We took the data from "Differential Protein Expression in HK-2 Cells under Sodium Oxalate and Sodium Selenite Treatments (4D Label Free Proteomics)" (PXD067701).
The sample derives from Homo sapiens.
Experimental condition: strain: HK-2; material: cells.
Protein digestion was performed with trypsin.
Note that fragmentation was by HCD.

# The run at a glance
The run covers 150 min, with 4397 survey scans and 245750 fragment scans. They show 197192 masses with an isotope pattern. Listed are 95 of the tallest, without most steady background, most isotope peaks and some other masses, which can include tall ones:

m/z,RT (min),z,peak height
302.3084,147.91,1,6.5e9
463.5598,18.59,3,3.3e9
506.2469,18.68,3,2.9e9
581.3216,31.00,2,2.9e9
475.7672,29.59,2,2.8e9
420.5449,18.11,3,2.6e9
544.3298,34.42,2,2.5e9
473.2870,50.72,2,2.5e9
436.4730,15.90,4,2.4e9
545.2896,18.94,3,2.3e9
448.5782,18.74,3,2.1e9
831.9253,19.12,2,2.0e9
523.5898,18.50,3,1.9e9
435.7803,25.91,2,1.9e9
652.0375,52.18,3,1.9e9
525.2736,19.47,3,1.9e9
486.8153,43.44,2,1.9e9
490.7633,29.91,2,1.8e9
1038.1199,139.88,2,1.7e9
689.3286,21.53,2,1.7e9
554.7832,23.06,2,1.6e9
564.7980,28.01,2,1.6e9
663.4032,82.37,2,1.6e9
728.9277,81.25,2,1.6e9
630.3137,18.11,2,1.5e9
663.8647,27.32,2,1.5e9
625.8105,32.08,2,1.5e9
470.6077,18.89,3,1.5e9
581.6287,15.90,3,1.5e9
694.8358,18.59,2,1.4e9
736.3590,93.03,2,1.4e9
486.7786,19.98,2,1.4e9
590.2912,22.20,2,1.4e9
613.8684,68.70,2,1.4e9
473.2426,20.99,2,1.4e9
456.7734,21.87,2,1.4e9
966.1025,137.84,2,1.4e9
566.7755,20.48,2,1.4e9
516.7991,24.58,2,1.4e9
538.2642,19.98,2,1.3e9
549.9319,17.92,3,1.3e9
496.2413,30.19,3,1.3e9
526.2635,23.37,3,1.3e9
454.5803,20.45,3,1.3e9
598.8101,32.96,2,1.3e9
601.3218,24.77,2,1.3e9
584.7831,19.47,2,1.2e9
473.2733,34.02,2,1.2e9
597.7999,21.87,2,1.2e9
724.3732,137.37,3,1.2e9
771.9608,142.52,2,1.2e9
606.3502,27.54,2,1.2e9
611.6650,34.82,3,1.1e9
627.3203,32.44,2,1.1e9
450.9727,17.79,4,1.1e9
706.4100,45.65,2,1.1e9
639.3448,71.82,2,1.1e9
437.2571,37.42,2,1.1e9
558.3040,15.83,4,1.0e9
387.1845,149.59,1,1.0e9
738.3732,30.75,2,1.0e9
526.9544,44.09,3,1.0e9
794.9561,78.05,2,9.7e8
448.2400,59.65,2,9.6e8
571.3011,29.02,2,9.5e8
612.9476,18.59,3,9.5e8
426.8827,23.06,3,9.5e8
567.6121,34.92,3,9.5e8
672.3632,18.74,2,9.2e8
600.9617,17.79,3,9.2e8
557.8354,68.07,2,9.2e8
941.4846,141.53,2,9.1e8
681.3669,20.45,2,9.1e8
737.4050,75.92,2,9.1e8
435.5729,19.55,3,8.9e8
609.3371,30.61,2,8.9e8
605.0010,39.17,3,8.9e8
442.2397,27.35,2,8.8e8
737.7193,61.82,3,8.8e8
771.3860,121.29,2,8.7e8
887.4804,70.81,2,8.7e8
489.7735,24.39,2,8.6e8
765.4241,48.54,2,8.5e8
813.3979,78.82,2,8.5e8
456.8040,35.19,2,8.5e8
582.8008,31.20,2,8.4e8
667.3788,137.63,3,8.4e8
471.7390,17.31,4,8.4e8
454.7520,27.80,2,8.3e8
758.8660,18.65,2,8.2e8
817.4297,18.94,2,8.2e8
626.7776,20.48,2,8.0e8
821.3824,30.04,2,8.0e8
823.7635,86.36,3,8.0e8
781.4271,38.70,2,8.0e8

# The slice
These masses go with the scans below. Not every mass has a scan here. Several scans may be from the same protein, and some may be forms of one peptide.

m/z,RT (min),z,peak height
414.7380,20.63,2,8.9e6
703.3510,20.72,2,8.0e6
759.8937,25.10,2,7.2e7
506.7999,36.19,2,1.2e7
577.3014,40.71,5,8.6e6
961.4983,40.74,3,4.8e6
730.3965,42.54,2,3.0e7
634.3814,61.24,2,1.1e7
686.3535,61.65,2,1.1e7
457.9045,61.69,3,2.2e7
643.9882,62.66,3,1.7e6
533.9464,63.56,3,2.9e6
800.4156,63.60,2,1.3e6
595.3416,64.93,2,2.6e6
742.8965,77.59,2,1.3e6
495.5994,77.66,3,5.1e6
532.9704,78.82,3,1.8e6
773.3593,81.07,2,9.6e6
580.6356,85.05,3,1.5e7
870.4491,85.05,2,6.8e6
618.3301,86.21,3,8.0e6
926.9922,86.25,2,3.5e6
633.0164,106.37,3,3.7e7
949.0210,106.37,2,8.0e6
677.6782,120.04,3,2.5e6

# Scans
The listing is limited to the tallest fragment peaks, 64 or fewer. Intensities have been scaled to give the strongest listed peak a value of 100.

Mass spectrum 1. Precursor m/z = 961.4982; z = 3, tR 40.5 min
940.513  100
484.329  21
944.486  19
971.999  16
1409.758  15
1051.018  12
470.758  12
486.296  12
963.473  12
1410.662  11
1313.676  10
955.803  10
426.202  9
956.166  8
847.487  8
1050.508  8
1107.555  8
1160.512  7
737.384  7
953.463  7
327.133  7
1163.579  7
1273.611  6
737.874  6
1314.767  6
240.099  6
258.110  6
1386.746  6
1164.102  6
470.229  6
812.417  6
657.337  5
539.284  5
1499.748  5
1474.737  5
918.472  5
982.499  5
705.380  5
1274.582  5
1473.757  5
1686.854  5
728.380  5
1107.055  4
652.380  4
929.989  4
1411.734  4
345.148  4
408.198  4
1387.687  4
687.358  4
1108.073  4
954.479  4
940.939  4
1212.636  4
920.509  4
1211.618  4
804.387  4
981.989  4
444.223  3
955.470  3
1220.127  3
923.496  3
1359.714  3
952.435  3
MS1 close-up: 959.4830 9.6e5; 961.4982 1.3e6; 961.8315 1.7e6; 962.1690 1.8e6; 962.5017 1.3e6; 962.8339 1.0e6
Annotation: 687.358: y5 | 940.513: y7 +PR | 470.758: y7 2+ | 1211.618: y10 +GVD | 705.380: y12 2+ +PT | 981.989: y17 2+ | 1050.508: y18 2+ +H | 1107.055: y19 2+ +L | 1163.579: y20 2+ +L | 1220.127: y21 2+ +L | 918.472: y24 3+ +QSV | 258.110: b2 +EQ | 345.148: b3 +S | 920.509: b8 | 1359.714: b12 | 1473.757: b13 +N | 737.384: b13 2+ | 971.999: b18 2+ | 444.223: y3-NH3 | 923.496: y7-NH3 | 240.099: b2-H2O | 327.133: b3-H2O | 426.202: b4-H2O | 539.284: b5-H2O | 652.380: b6-H2O | 728.380: b13-H2O 2+ | 963.473: b18-NH3 2+ | 955.470: p-H2O 3+ | 955.803: p-NH3 3+ | 470.229: int. PTGVD | 982.499: y17 2+ isotope | 1051.018: y18 2+ isotope | 1107.555: y19 2+ isotope
Putative peptide: EQSVLLLHAC(cam)AHNPTGVDPRPEQWK
Certainty: 0.90

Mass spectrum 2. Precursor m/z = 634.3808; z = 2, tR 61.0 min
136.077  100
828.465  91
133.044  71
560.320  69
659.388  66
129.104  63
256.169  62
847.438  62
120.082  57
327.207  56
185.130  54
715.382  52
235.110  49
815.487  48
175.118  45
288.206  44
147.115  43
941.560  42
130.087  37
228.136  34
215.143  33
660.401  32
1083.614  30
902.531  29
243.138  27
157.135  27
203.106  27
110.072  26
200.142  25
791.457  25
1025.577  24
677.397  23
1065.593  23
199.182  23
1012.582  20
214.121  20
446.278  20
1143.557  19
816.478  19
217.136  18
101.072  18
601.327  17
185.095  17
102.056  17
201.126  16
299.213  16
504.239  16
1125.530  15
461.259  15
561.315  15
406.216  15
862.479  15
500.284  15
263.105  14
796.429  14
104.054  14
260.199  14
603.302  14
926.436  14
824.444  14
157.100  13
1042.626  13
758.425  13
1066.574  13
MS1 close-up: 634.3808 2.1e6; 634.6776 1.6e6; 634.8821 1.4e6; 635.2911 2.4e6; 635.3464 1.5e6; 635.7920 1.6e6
Annotation: 175.118: y1 +R | 288.206: y2 +L | 500.284: y4 +PD | 601.327: y5 +T | 715.382: y6 +N | 828.465: y7 +L | 941.560: y8 +I | 1012.582: y9 +A | 1083.614: y10 +A | 185.130: b2 +IA | 256.169: b3 +A | 327.207: b4 +A | 406.216: y7-NH3 2+ | 1065.593: y10-H2O | 1066.574: y10-NH3 | 157.135: a2 | 299.213: a4 | 214.121: int. AAA
Putative peptide: IAAAILNTPDLR
Certainty: 0.99

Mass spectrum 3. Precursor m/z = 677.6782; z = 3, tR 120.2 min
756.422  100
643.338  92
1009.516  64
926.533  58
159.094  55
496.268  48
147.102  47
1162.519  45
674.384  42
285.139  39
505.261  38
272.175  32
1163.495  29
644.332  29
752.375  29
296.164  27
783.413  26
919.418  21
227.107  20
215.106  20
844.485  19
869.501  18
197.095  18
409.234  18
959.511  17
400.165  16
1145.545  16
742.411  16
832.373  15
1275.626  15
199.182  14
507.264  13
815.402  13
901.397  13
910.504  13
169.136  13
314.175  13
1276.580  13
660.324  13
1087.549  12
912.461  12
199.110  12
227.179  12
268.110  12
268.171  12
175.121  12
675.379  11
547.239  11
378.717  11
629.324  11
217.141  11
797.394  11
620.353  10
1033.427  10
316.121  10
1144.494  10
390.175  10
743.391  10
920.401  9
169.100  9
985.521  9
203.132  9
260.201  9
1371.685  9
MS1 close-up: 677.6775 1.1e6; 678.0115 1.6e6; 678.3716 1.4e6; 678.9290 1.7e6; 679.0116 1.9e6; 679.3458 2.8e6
Annotation: 175.121: y1 +R | 272.175: y2 +P | 409.234: y3 +H | 496.268: y4 +S | 643.338: y5 +F | 756.422: y6 +L | 378.717: y6 2+ | 869.501: y7 +I | 926.533: y8 +G | 1371.685: y12 | 285.139: b2 +FH | 400.165: b3 +D | 547.239: b4 +F | 660.324: b5 +L | 832.373: b7 +GD | 919.418: b8 +S | 1162.519: b10 +WG | 901.397: b8-H2O | 1144.494: b10-H2O | 199.182: int. IL-CO | 227.179: int. IL | 159.094: immonium W
Putative peptide: FHDFLGDSWGILFSHPR
Certainty: 0.99

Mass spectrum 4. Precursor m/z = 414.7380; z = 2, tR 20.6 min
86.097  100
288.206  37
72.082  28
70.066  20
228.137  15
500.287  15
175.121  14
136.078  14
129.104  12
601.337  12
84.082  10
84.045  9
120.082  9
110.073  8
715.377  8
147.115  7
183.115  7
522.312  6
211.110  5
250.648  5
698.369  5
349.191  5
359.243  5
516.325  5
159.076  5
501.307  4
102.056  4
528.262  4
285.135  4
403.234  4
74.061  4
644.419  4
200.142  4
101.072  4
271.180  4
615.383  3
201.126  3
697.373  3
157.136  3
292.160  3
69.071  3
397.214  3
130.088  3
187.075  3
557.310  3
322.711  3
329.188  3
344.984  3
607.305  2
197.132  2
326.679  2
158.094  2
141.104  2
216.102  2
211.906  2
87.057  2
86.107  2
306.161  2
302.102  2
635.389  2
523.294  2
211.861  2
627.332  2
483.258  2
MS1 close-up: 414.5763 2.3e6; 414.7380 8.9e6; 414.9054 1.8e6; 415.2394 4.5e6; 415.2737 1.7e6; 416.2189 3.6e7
Compared with scan 2, this peptide measures about 439.29 Da lighter. The peaks in common include that scan's y1, y2, y4, y5 and y6.
Annotation: 175.121: y1 +R | 288.206: y2 +L | 403.234: y3 +D | 500.287: y4 +P | 250.648: y4 2+ | 601.337: y5 +T | 715.377: y6 +N | 228.137: b2 +LN | 329.188: b3 +T | 158.094: y1-NH3 | 271.180: y2-NH3 | 483.258: y4-NH3 | 697.373: y6-H2O | 349.191: y6-H2O 2+ | 211.110: b2-NH3 | 200.142: a2 | 216.102: int. NT | 70.066: immonium P | 74.061: immonium T | 86.097: immonium L/I | 87.057: immonium N
Putative peptide: LNTPDLR
Certainty: 0.99

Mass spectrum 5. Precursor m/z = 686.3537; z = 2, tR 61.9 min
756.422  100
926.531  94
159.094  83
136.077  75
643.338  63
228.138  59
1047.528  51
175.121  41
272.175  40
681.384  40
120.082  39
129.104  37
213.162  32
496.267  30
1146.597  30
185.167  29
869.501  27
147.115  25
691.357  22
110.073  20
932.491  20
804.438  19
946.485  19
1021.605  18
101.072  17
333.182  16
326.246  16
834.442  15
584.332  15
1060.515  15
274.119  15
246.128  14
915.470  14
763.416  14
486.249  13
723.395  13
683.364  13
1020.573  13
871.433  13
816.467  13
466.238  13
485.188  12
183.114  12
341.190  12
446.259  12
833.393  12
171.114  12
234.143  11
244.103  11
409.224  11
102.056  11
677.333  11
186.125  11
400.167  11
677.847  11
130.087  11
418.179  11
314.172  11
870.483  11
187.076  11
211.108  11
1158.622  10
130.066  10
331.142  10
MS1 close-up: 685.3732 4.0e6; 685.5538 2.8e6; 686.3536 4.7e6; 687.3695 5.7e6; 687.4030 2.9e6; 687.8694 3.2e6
Compared with scan 3, this peptide measures about 659.32 Da lighter. Shared peaks include that scan's y1, y2, y4, y5, y6, y7 and y8.
Annotation: 175.121: y1 +R | 272.175: y2 +P | 496.267: y4 +SH | 643.338: y5 +F | 756.422: y6 +L | 869.501: y7 +I | 926.531: y8 +G | 485.188: b5-H2O | 331.142: int. SWG | 110.073: immonium H | 120.082: immonium F | 159.094: immonium W
Putative peptide: GDSWGILFSHPR
Certainty: 0.99

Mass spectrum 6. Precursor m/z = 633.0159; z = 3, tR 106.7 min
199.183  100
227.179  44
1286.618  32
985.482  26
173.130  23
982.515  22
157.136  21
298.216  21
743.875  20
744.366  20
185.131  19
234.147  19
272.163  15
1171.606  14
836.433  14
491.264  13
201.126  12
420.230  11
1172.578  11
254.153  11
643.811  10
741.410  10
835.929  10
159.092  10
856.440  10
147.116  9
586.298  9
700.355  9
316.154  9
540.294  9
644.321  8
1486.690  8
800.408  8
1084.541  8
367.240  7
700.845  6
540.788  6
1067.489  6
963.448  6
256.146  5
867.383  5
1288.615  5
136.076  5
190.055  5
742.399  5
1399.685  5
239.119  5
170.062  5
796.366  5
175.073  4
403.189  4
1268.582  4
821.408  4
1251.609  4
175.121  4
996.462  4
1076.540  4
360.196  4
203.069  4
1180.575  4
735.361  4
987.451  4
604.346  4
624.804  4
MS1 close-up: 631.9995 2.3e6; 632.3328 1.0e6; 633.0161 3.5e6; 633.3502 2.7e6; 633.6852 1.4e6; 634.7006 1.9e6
Annotation: 147.116: y1 +K | 234.147: y2 +S | 420.230: y3 +W | 491.264: y4 +A | 604.346: y5 +L | 741.410: y6 +H | 856.440: y7 +D | 985.482: y8 +E | 1084.541: y9 +V | 1171.606: y10 +S | 586.298: y10 2+ | 1286.618: y11 +D | 643.811: y11 2+ | 1399.685: y12 +I | 700.355: y12 2+ | 743.875: y13 2+ +S | 800.408: y14 2+ +L | 835.929: y15 2+ +A | 227.179: b2 +LI | 298.216: b3 +A | 1268.582: y11-H2O | 735.361: y13-NH3 2+ | 199.183: a2 | 157.136: int. IA-CO | 173.130: int. LS-CO | 175.073: int. DS-CO | 185.131: int. IA | 201.126: int. LS | 203.069: int. DS | 254.153: int. ALS-H2O | 272.163: int. ALS | 316.154: int. SID | 403.189: int. SIDS | 159.092: immonium W | 836.433: y15 2+ isotope
Putative peptide: LIALSIDSVEDHLAWSK
Certainty: 0.99

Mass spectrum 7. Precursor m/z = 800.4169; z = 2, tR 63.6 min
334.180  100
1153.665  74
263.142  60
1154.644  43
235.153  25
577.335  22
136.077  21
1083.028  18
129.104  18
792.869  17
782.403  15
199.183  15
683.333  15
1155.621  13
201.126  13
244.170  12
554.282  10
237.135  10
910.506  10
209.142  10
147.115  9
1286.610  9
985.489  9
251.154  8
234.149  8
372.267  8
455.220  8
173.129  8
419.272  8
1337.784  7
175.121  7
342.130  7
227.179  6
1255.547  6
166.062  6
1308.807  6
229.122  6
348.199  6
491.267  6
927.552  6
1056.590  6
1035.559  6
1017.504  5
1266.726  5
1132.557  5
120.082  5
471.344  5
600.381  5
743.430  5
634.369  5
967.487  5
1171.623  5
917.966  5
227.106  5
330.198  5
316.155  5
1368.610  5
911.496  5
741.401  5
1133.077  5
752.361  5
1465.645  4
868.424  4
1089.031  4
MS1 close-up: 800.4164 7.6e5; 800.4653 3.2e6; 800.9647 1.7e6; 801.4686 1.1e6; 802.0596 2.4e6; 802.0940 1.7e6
Compared with scan 6, this peptide measures about 297.21 Da lighter. The peaks in common include that scan's y1, y2, y4, y6, y8 and y11.
Annotation: 147.115: y1 +K | 234.149: y2 +S | 491.267: y4 +AW | 741.401: y6 +HL | 985.489: y8 +ED | 1286.610: y11 +DSV | 201.126: b2 +LS | 129.104: y1-H2O | 967.487: y8-H2O | 173.129: a2
Putative peptide: LSIDSVEDHLAWSK
Certainty: 0.85
Other possibilities: something else - 0.15

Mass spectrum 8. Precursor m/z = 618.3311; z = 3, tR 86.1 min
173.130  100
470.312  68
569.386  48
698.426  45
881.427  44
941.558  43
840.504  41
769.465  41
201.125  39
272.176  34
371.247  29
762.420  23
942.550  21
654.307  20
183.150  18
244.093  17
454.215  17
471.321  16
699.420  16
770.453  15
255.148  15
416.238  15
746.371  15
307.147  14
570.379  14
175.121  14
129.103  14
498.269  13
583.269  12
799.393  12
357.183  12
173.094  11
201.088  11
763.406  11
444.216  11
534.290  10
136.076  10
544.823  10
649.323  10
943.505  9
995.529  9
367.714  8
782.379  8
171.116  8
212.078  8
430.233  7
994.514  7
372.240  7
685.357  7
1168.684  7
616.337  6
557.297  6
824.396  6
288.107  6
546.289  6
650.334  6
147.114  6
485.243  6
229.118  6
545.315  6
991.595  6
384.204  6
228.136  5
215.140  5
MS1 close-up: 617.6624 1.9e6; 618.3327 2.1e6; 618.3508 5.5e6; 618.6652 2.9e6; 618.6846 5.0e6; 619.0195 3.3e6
Annotation: 147.114: y1 +K | 307.147: y2 +C(cam) | 454.215: y3 +F | 583.269: y4 +E | 654.307: y5 +A | 824.396: y7 +GL | 881.427: y8 +G | 994.514: y9 +I | 546.289: y10 2+ +P | 229.118: b2 +LD | 649.323: b5 +KEY | 762.420: b6 +L | 430.233: b7 2+ +P | 129.103: y1-H2O | 201.125: a2 | 136.076: immonium Y
Putative peptide: LDKEYLPIGGLAEFC(cam)K
Certainty: 0.99

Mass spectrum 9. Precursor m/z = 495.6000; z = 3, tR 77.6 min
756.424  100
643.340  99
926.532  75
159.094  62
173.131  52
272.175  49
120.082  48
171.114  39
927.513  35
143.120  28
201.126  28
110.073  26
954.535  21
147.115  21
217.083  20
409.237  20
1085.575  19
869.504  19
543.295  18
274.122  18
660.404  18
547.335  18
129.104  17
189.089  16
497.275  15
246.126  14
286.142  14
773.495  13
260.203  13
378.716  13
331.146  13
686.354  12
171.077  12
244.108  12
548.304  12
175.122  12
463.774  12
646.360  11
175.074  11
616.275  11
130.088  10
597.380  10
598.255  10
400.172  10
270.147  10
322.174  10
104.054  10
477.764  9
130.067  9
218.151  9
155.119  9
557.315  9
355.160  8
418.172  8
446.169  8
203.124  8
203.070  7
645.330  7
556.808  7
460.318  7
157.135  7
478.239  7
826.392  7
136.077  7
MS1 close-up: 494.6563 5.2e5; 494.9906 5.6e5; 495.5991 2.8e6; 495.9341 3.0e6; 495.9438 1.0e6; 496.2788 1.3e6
Against scan 5, the neutral mass is about 113.09 Da heavier. Recurring here: that scan's y1, y2, y5, y6, y7 and y8.
Annotation: 175.122: y1 +R | 272.175: y2 +P | 409.237: y3 +H | 643.340: y5 +FS | 322.174: y5 2+ | 756.424: y6 +L | 378.716: y6 2+ | 869.504: y7 +I | 926.532: y8 +G | 463.774: y8 2+ | 556.808: y9 2+ +W | 686.354: y12 2+ +GDS | 171.114: b2 +LG | 286.142: b3 +D | 616.275: b6 +SWG | 548.304: y9-NH3 2+ | 355.160: b4-H2O | 143.120: a2 | 175.074: int. DS-CO | 203.070: int. DS | 246.126: int. SW-CO | 274.122: int. SW | 331.146: int. SWG | 446.169: int. GDSW | 110.073: immonium H | 120.082: immonium F | 159.094: immonium W | 557.315: y9 2+ isotope
Putative peptide: LGDSWGILFSHPR
Certainty: 0.99

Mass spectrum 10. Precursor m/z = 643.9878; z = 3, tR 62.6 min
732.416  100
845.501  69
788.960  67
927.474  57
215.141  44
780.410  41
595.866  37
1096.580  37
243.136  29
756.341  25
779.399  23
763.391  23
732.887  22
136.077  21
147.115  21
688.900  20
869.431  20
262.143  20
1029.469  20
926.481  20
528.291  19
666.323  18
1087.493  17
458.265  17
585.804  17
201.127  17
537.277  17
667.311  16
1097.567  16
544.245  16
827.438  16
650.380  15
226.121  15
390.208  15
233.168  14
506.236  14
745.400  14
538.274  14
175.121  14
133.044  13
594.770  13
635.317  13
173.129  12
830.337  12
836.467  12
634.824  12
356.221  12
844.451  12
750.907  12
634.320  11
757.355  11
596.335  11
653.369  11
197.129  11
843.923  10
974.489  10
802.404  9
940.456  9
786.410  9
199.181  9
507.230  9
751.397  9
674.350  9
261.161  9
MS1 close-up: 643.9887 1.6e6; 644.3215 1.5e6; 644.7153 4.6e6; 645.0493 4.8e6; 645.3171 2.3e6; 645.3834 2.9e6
Annotation: 147.115: y1 +K | 756.341: y6 | 869.431: y7 +L | 1029.469: y8 +C(cam) | 261.161: b2 +FI | 390.208: b3 +E | 802.404: b7 | 201.127: y2-NH3 | 506.236: y8-H2O 2+ | 233.168: a2 | 133.044: immonium C(cam) | 136.077: immonium Y
Putative peptide: FIEQGINVC(cam)LC(cam)QSYAK
Certainty: 0.80
Other possibilities: something else - 0.20

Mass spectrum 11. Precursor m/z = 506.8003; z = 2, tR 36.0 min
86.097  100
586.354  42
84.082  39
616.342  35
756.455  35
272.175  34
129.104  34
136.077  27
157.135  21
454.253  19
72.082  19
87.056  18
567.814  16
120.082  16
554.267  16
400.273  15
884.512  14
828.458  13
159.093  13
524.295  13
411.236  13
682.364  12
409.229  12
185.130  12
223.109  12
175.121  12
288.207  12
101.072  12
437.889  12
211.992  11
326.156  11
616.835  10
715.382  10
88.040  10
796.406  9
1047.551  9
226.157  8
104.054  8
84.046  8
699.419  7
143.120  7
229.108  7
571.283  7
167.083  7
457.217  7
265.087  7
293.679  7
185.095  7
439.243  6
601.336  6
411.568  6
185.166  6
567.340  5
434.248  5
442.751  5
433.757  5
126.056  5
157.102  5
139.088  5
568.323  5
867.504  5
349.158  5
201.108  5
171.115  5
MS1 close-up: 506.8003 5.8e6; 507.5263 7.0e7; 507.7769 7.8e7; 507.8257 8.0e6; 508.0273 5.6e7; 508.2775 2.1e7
Compared with scan 4, the neutral mass is about 184.12 Da heavier. Recurring here: that scan's y1, y2, y5 and y6.
Annotation: 175.121: y1 +R | 288.207: y2 +L | 601.336: y5 +TPD | 715.382: y6 +N | 828.458: y7 +L | 185.130: b2 +AI | 157.135: a2 | 86.097: immonium L/I | 87.056: immonium N | 88.040: immonium D
Putative peptide: AILNTPDLR
Certainty: 0.75
Other possibilities: something else - 0.25

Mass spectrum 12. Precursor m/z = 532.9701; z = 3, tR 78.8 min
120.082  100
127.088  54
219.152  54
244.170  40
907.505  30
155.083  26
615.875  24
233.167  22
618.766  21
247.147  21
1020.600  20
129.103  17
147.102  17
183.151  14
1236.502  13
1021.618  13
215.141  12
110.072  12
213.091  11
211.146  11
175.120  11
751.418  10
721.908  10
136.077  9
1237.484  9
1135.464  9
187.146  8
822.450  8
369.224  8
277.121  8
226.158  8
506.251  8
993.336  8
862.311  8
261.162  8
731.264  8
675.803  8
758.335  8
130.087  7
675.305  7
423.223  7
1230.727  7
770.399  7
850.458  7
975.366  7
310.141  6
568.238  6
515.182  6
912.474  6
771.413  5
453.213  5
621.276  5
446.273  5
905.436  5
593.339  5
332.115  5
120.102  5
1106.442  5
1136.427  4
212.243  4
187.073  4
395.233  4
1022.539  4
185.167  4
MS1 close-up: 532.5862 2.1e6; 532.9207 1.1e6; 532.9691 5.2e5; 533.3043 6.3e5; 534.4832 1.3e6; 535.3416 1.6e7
Annotation: 175.120: y1 +R | 261.162: y4 2+ +AFK | 751.418: y6 +TE | 907.505: y8 +GV | 1020.600: y9 +L | 1230.727: y11 +PI | 615.875: y11 2+ | 721.908: y13 2+ +PD | 155.083: b2 +GP | 127.088: a2 | 310.141: int. PPD | 423.223: int. PDPI | 120.082: immonium F
Putative peptide: GPPDPILGVTEAFKR
Certainty: 0.99

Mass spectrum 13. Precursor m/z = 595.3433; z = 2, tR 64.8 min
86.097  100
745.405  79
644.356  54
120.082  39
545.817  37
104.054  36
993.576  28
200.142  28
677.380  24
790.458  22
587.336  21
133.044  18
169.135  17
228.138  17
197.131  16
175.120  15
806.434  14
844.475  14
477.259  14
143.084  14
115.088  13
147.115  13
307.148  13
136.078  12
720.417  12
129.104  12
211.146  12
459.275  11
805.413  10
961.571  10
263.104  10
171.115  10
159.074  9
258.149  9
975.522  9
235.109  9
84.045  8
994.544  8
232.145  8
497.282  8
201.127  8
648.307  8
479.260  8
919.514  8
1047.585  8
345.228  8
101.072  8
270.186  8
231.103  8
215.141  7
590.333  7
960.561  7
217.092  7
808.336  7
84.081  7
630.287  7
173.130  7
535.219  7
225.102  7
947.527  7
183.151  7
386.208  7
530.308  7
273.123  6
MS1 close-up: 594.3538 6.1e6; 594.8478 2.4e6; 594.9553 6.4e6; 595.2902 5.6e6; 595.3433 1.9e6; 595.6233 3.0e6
Annotation: 147.115: y1 +K | 307.148: y2 +C(cam) | 477.259: y4 +GL | 590.333: y5 +I | 677.380: y6 +S | 790.458: y7 +L | 960.561: y9 +GL | 1047.585: y10 +S | 143.084: b2 +AA | 129.104: y1-H2O | 115.088: a2 | 84.081: immonium K-NH3 | 86.097: immonium L/I | 133.044: immonium C(cam)
Putative peptide: AASGLLSIGLC(cam)K
Certainty: 0.99

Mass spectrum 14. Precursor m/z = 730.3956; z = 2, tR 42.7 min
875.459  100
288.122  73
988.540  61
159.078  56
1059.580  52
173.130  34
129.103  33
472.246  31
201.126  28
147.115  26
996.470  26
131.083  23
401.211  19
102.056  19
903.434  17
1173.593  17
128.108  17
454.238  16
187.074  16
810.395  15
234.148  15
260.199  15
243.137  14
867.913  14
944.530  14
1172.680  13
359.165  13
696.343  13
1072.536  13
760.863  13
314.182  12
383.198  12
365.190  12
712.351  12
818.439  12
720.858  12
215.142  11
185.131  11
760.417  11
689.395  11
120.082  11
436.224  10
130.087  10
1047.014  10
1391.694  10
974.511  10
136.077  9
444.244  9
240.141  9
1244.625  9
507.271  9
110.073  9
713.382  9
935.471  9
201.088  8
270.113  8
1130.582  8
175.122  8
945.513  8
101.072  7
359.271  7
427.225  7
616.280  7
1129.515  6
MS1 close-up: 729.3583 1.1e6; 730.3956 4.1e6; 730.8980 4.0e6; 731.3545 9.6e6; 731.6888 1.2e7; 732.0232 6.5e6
Annotation: 147.115: y1 +K | 260.199: y2 +L | 359.271: y3 +V | 689.395: y6 +NSE | 818.439: y7 +E | 875.459: y8 +G | 988.540: y9 +L | 1059.580: y10 +A | 1172.680: y11 +L | 159.078: b2 +SA | 288.122: b3 +E | 401.211: b4 +L | 472.246: b5 +A | 129.103: y1-H2O | 130.087: y1-NH3 | 270.113: b3-H2O | 383.198: b4-H2O | 454.238: b5-H2O | 131.083: a2 | 185.131: int. LA | 187.074: int. GE | 201.088: int. AE | 215.142: int. EL-CO | 243.137: int. EL | 102.056: immonium E
Putative peptide: SAELALGENSEVLK
Certainty: 0.99

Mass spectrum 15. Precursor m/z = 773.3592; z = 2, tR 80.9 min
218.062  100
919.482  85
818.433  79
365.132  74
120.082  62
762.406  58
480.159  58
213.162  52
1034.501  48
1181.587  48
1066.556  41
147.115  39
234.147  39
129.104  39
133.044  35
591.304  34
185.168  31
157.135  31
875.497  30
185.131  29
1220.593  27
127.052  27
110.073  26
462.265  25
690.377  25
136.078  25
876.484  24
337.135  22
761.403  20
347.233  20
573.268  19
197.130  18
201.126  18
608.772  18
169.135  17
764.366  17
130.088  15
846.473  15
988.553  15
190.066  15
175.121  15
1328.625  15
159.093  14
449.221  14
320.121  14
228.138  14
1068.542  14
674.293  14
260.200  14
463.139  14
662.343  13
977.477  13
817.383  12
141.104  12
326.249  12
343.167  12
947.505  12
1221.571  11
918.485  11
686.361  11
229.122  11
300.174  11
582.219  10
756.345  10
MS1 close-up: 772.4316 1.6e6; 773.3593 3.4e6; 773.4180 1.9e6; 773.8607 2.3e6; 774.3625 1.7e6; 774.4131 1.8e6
Annotation: 147.115: y1 +K | 234.147: y2 +S | 347.233: y3 +I | 462.265: y4 +D | 591.304: y5 +E | 690.377: y6 +V | 761.403: y7 +A | 818.433: y8 +G | 919.482: y9 +T | 1066.556: y10 +F | 1181.587: y11 +D | 218.062: b2 +C(cam)G | 365.132: b3 +F | 480.159: b4 +D | 129.104: y1-H2O | 130.088: y1-NH3 | 133.044: a1 | 190.066: a2 | 337.135: a3 | 201.126: int. IS | 228.138: int. GAV | 229.122: int. VE | 120.082: immonium F
Putative peptide: C(cam)GFDFTGAVEDISK
Certainty: 0.99

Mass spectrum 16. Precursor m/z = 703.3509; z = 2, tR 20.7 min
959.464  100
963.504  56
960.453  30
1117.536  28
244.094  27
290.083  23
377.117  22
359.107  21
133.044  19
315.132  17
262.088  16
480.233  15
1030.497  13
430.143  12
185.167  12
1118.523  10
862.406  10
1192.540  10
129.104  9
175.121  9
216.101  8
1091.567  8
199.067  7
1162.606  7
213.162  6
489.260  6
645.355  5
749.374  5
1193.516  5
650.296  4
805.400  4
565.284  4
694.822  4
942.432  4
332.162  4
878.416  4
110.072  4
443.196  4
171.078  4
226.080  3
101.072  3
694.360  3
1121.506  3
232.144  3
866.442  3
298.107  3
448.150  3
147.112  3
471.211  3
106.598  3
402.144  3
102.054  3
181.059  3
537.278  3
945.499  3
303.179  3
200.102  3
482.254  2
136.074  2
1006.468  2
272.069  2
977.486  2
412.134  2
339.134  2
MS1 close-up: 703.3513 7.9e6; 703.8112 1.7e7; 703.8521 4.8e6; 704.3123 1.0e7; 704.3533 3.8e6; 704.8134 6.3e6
Annotation: 175.121: y1 +R | 565.284: y5 | 866.442: y8 +STI | 963.504: y9 +P | 482.254: y9 2+ | 1091.567: y10 +Q | 1162.606: y11 +A | 244.094: b2 +NE | 315.132: b3 +A | 443.196: b4 +Q | 945.499: y9-H2O | 537.278: y10-H2O 2+ | 226.080: b2-H2O | 298.107: b3-NH3 | 216.101: a2 | 694.822: p-NH3 2+ | 101.072: immonium Q
Putative peptide: NEAQPSTIATSMR
Certainty: 0.99

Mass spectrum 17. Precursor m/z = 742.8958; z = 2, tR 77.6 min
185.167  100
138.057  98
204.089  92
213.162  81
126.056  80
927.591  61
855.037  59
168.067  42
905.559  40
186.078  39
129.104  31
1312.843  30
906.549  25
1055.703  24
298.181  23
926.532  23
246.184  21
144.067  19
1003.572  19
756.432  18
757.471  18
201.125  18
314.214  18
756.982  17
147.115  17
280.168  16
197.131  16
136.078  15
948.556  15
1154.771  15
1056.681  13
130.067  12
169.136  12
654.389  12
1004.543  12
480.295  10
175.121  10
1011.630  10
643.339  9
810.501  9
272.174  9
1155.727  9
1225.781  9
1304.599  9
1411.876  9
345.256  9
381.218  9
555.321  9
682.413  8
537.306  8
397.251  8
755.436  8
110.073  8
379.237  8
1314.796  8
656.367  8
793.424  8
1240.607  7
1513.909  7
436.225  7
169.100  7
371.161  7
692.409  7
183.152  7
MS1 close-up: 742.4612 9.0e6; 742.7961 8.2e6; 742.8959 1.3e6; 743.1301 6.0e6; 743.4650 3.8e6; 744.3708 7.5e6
Annotation: 175.121: y1 +R | 272.174: y2 +P | 643.339: y5 +FSH | 926.532: y8 +GIL | 110.073: immonium H
Putative peptide: LGDSWGILFSHPR
Certainty: 0.35
Other possibilities: something else - 0.65

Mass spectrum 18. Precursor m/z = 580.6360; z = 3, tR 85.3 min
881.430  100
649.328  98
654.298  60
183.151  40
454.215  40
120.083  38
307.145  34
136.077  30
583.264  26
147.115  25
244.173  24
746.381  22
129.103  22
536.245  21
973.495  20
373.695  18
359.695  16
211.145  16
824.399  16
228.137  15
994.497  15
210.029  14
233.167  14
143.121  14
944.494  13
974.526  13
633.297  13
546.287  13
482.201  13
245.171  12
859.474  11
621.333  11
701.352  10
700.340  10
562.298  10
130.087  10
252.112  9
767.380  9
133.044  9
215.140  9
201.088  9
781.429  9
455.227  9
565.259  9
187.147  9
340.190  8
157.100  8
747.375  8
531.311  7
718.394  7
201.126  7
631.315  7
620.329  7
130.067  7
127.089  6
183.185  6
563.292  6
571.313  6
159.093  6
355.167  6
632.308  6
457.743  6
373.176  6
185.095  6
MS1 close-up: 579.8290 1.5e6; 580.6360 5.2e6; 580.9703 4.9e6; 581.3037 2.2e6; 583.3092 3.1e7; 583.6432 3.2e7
Compared with scan 8, this peptide measures about 113.09 Da lighter. Recurring here: that scan's y2, y3, y4, y5, y7, y8, y9 and y10 2+. Shifted by that mass, divided by the ion's charge: that scan's b5 to 536.245 (b4 here), b6 to 649.328 (b5 here), b7 2+ to 373.695 (b6 2+ here).
Annotation: 147.115: y1 +K | 307.145: y2 +C(cam) | 454.215: y3 +F | 583.264: y4 +E | 654.298: y5 +A | 767.380: y6 +L | 824.399: y7 +G | 881.430: y8 +G | 994.497: y9 +I | 546.287: y10 2+ +P | 373.176: b3 +DKE | 536.245: b4 +Y | 649.328: b5 +L | 746.381: b6 +P | 373.695: b6 2+ | 859.474: b7 +I | 973.495: b9 +GG | 129.103: y1-H2O | 130.087: y1-NH3 | 565.259: y4-H2O | 355.167: b3-H2O | 631.315: b5-H2O | 632.308: b5-NH3 | 621.333: a5 | 183.151: int. LP-CO | 201.088: int. AE | 211.145: int. LP | 228.137: int. IGG | 120.083: immonium F | 133.044: immonium C(cam) | 136.077: immonium Y
Putative peptide: DKEYLPIGGLAEFC(cam)K
Certainty: 0.99

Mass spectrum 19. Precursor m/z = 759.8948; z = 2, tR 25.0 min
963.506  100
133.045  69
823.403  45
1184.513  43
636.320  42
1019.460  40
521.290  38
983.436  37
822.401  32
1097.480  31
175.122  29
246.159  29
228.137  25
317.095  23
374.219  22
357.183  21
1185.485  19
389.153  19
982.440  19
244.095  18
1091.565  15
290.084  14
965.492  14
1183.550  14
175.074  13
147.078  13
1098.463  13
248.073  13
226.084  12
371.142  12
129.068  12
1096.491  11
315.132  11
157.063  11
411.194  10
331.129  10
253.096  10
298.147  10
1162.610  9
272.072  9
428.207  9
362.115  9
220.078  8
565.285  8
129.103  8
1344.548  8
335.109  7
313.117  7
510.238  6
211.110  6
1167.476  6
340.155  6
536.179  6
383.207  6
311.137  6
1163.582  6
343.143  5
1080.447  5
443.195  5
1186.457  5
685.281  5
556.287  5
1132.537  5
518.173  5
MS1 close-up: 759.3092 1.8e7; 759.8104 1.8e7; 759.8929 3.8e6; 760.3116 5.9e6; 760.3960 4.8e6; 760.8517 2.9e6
Against scan 16, the neutral mass is about 113.09 Da heavier. Recurring here: scan 16's y1, y5, y9, y10 and y11. Shifted by that mass: scan 16's b2 to 357.183 (b3 here), b4 to 556.287 (b5 here).
Annotation: 175.122: y1 +R | 565.285: y5 | 963.506: y9 | 1091.565: y10 +Q | 1162.610: y11 +A | 228.137: b2 +LN | 357.183: b3 +E | 556.287: b5 +AQ | 211.110: b2-NH3 | 340.155: b3-NH3 | 411.194: b4-NH3 | 636.320: b6-NH3 | 823.403: b8-H2O | 315.132: int. NEA | 443.195: int. NEAQ
Putative peptide: LNEAQPSTIATSMR
Certainty: 0.90

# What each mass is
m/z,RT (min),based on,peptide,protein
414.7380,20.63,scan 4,LNTPDLR,GOT2
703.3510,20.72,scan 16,NEAQPSTIATSMR,EIF6
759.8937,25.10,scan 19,LNEAQPSTIATSMR,EIF6
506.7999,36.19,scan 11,AILNTPDLR (uncertain),"GOT2, if the peptide is right"
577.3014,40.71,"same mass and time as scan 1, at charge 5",EQSVLLLHAC(cam)AHNPTGVDPRPEQWK,GOT2
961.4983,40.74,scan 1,EQSVLLLHAC(cam)AHNPTGVDPRPEQWK,GOT2
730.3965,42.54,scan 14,SAELALGENSEVLK,GOT2
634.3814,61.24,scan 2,IAAAILNTPDLR,GOT2
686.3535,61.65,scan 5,GDSWGILFSHPR,PRDX6
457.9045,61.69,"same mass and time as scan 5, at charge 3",GDSWGILFSHPR,PRDX6
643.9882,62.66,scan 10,FIEQGINVC(cam)LC(cam)QSYAK (uncertain),"GOT2, if the peptide is right"
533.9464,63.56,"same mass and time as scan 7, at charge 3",LSIDSVEDHLAWSK,PRDX6
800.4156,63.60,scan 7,LSIDSVEDHLAWSK,PRDX6
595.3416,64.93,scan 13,AASGLLSIGLC(cam)K,ACSF2
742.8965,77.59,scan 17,LGDSWGILFSHPR (only a guess),"PRDX6, if the peptide is right"
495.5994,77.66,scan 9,LGDSWGILFSHPR,PRDX6
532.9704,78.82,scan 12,GPPDPILGVTEAFKR,GOT2
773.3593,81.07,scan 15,C(cam)GFDFTGAVEDISK,GOT2
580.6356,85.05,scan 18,DKEYLPIGGLAEFC(cam)K,GOT2
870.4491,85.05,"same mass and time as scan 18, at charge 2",DKEYLPIGGLAEFC(cam)K,GOT2
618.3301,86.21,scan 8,LDKEYLPIGGLAEFC(cam)K,GOT2
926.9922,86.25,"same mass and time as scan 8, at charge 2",LDKEYLPIGGLAEFC(cam)K,GOT2
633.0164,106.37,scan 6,LIALSIDSVEDHLAWSK,PRDX6
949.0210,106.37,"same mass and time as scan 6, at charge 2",LIALSIDSVEDHLAWSK,PRDX6
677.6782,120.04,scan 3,FHDFLGDSWGILFSHPR,PRDX6

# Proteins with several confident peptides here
- Scans 1, 2, 4, 8, 12, 14, 15 and 18: 8 peptides of Aspartate aminotransferase, mitochondrial (GOT2, P00505). These scans cover residues 39-53, 92-107, 109-122, 187-200, 203-227 and 326-337 of its 430 residues. Scans 10 and 11 may belong here too.
- Scans 3, 5, 6, 7 and 9: 5 peptides of Peroxiredoxin-6 (PRDX6, P30041). These scans cover residues 25-41 and 68-84 of its 224 residues. Scan 17 may belong here too.
- Scans 16 and 19: 2 peptides of Eukaryotic translation initiation factor 6 (EIF6, P56537). These scans cover residues 224-237 of its 245 residues.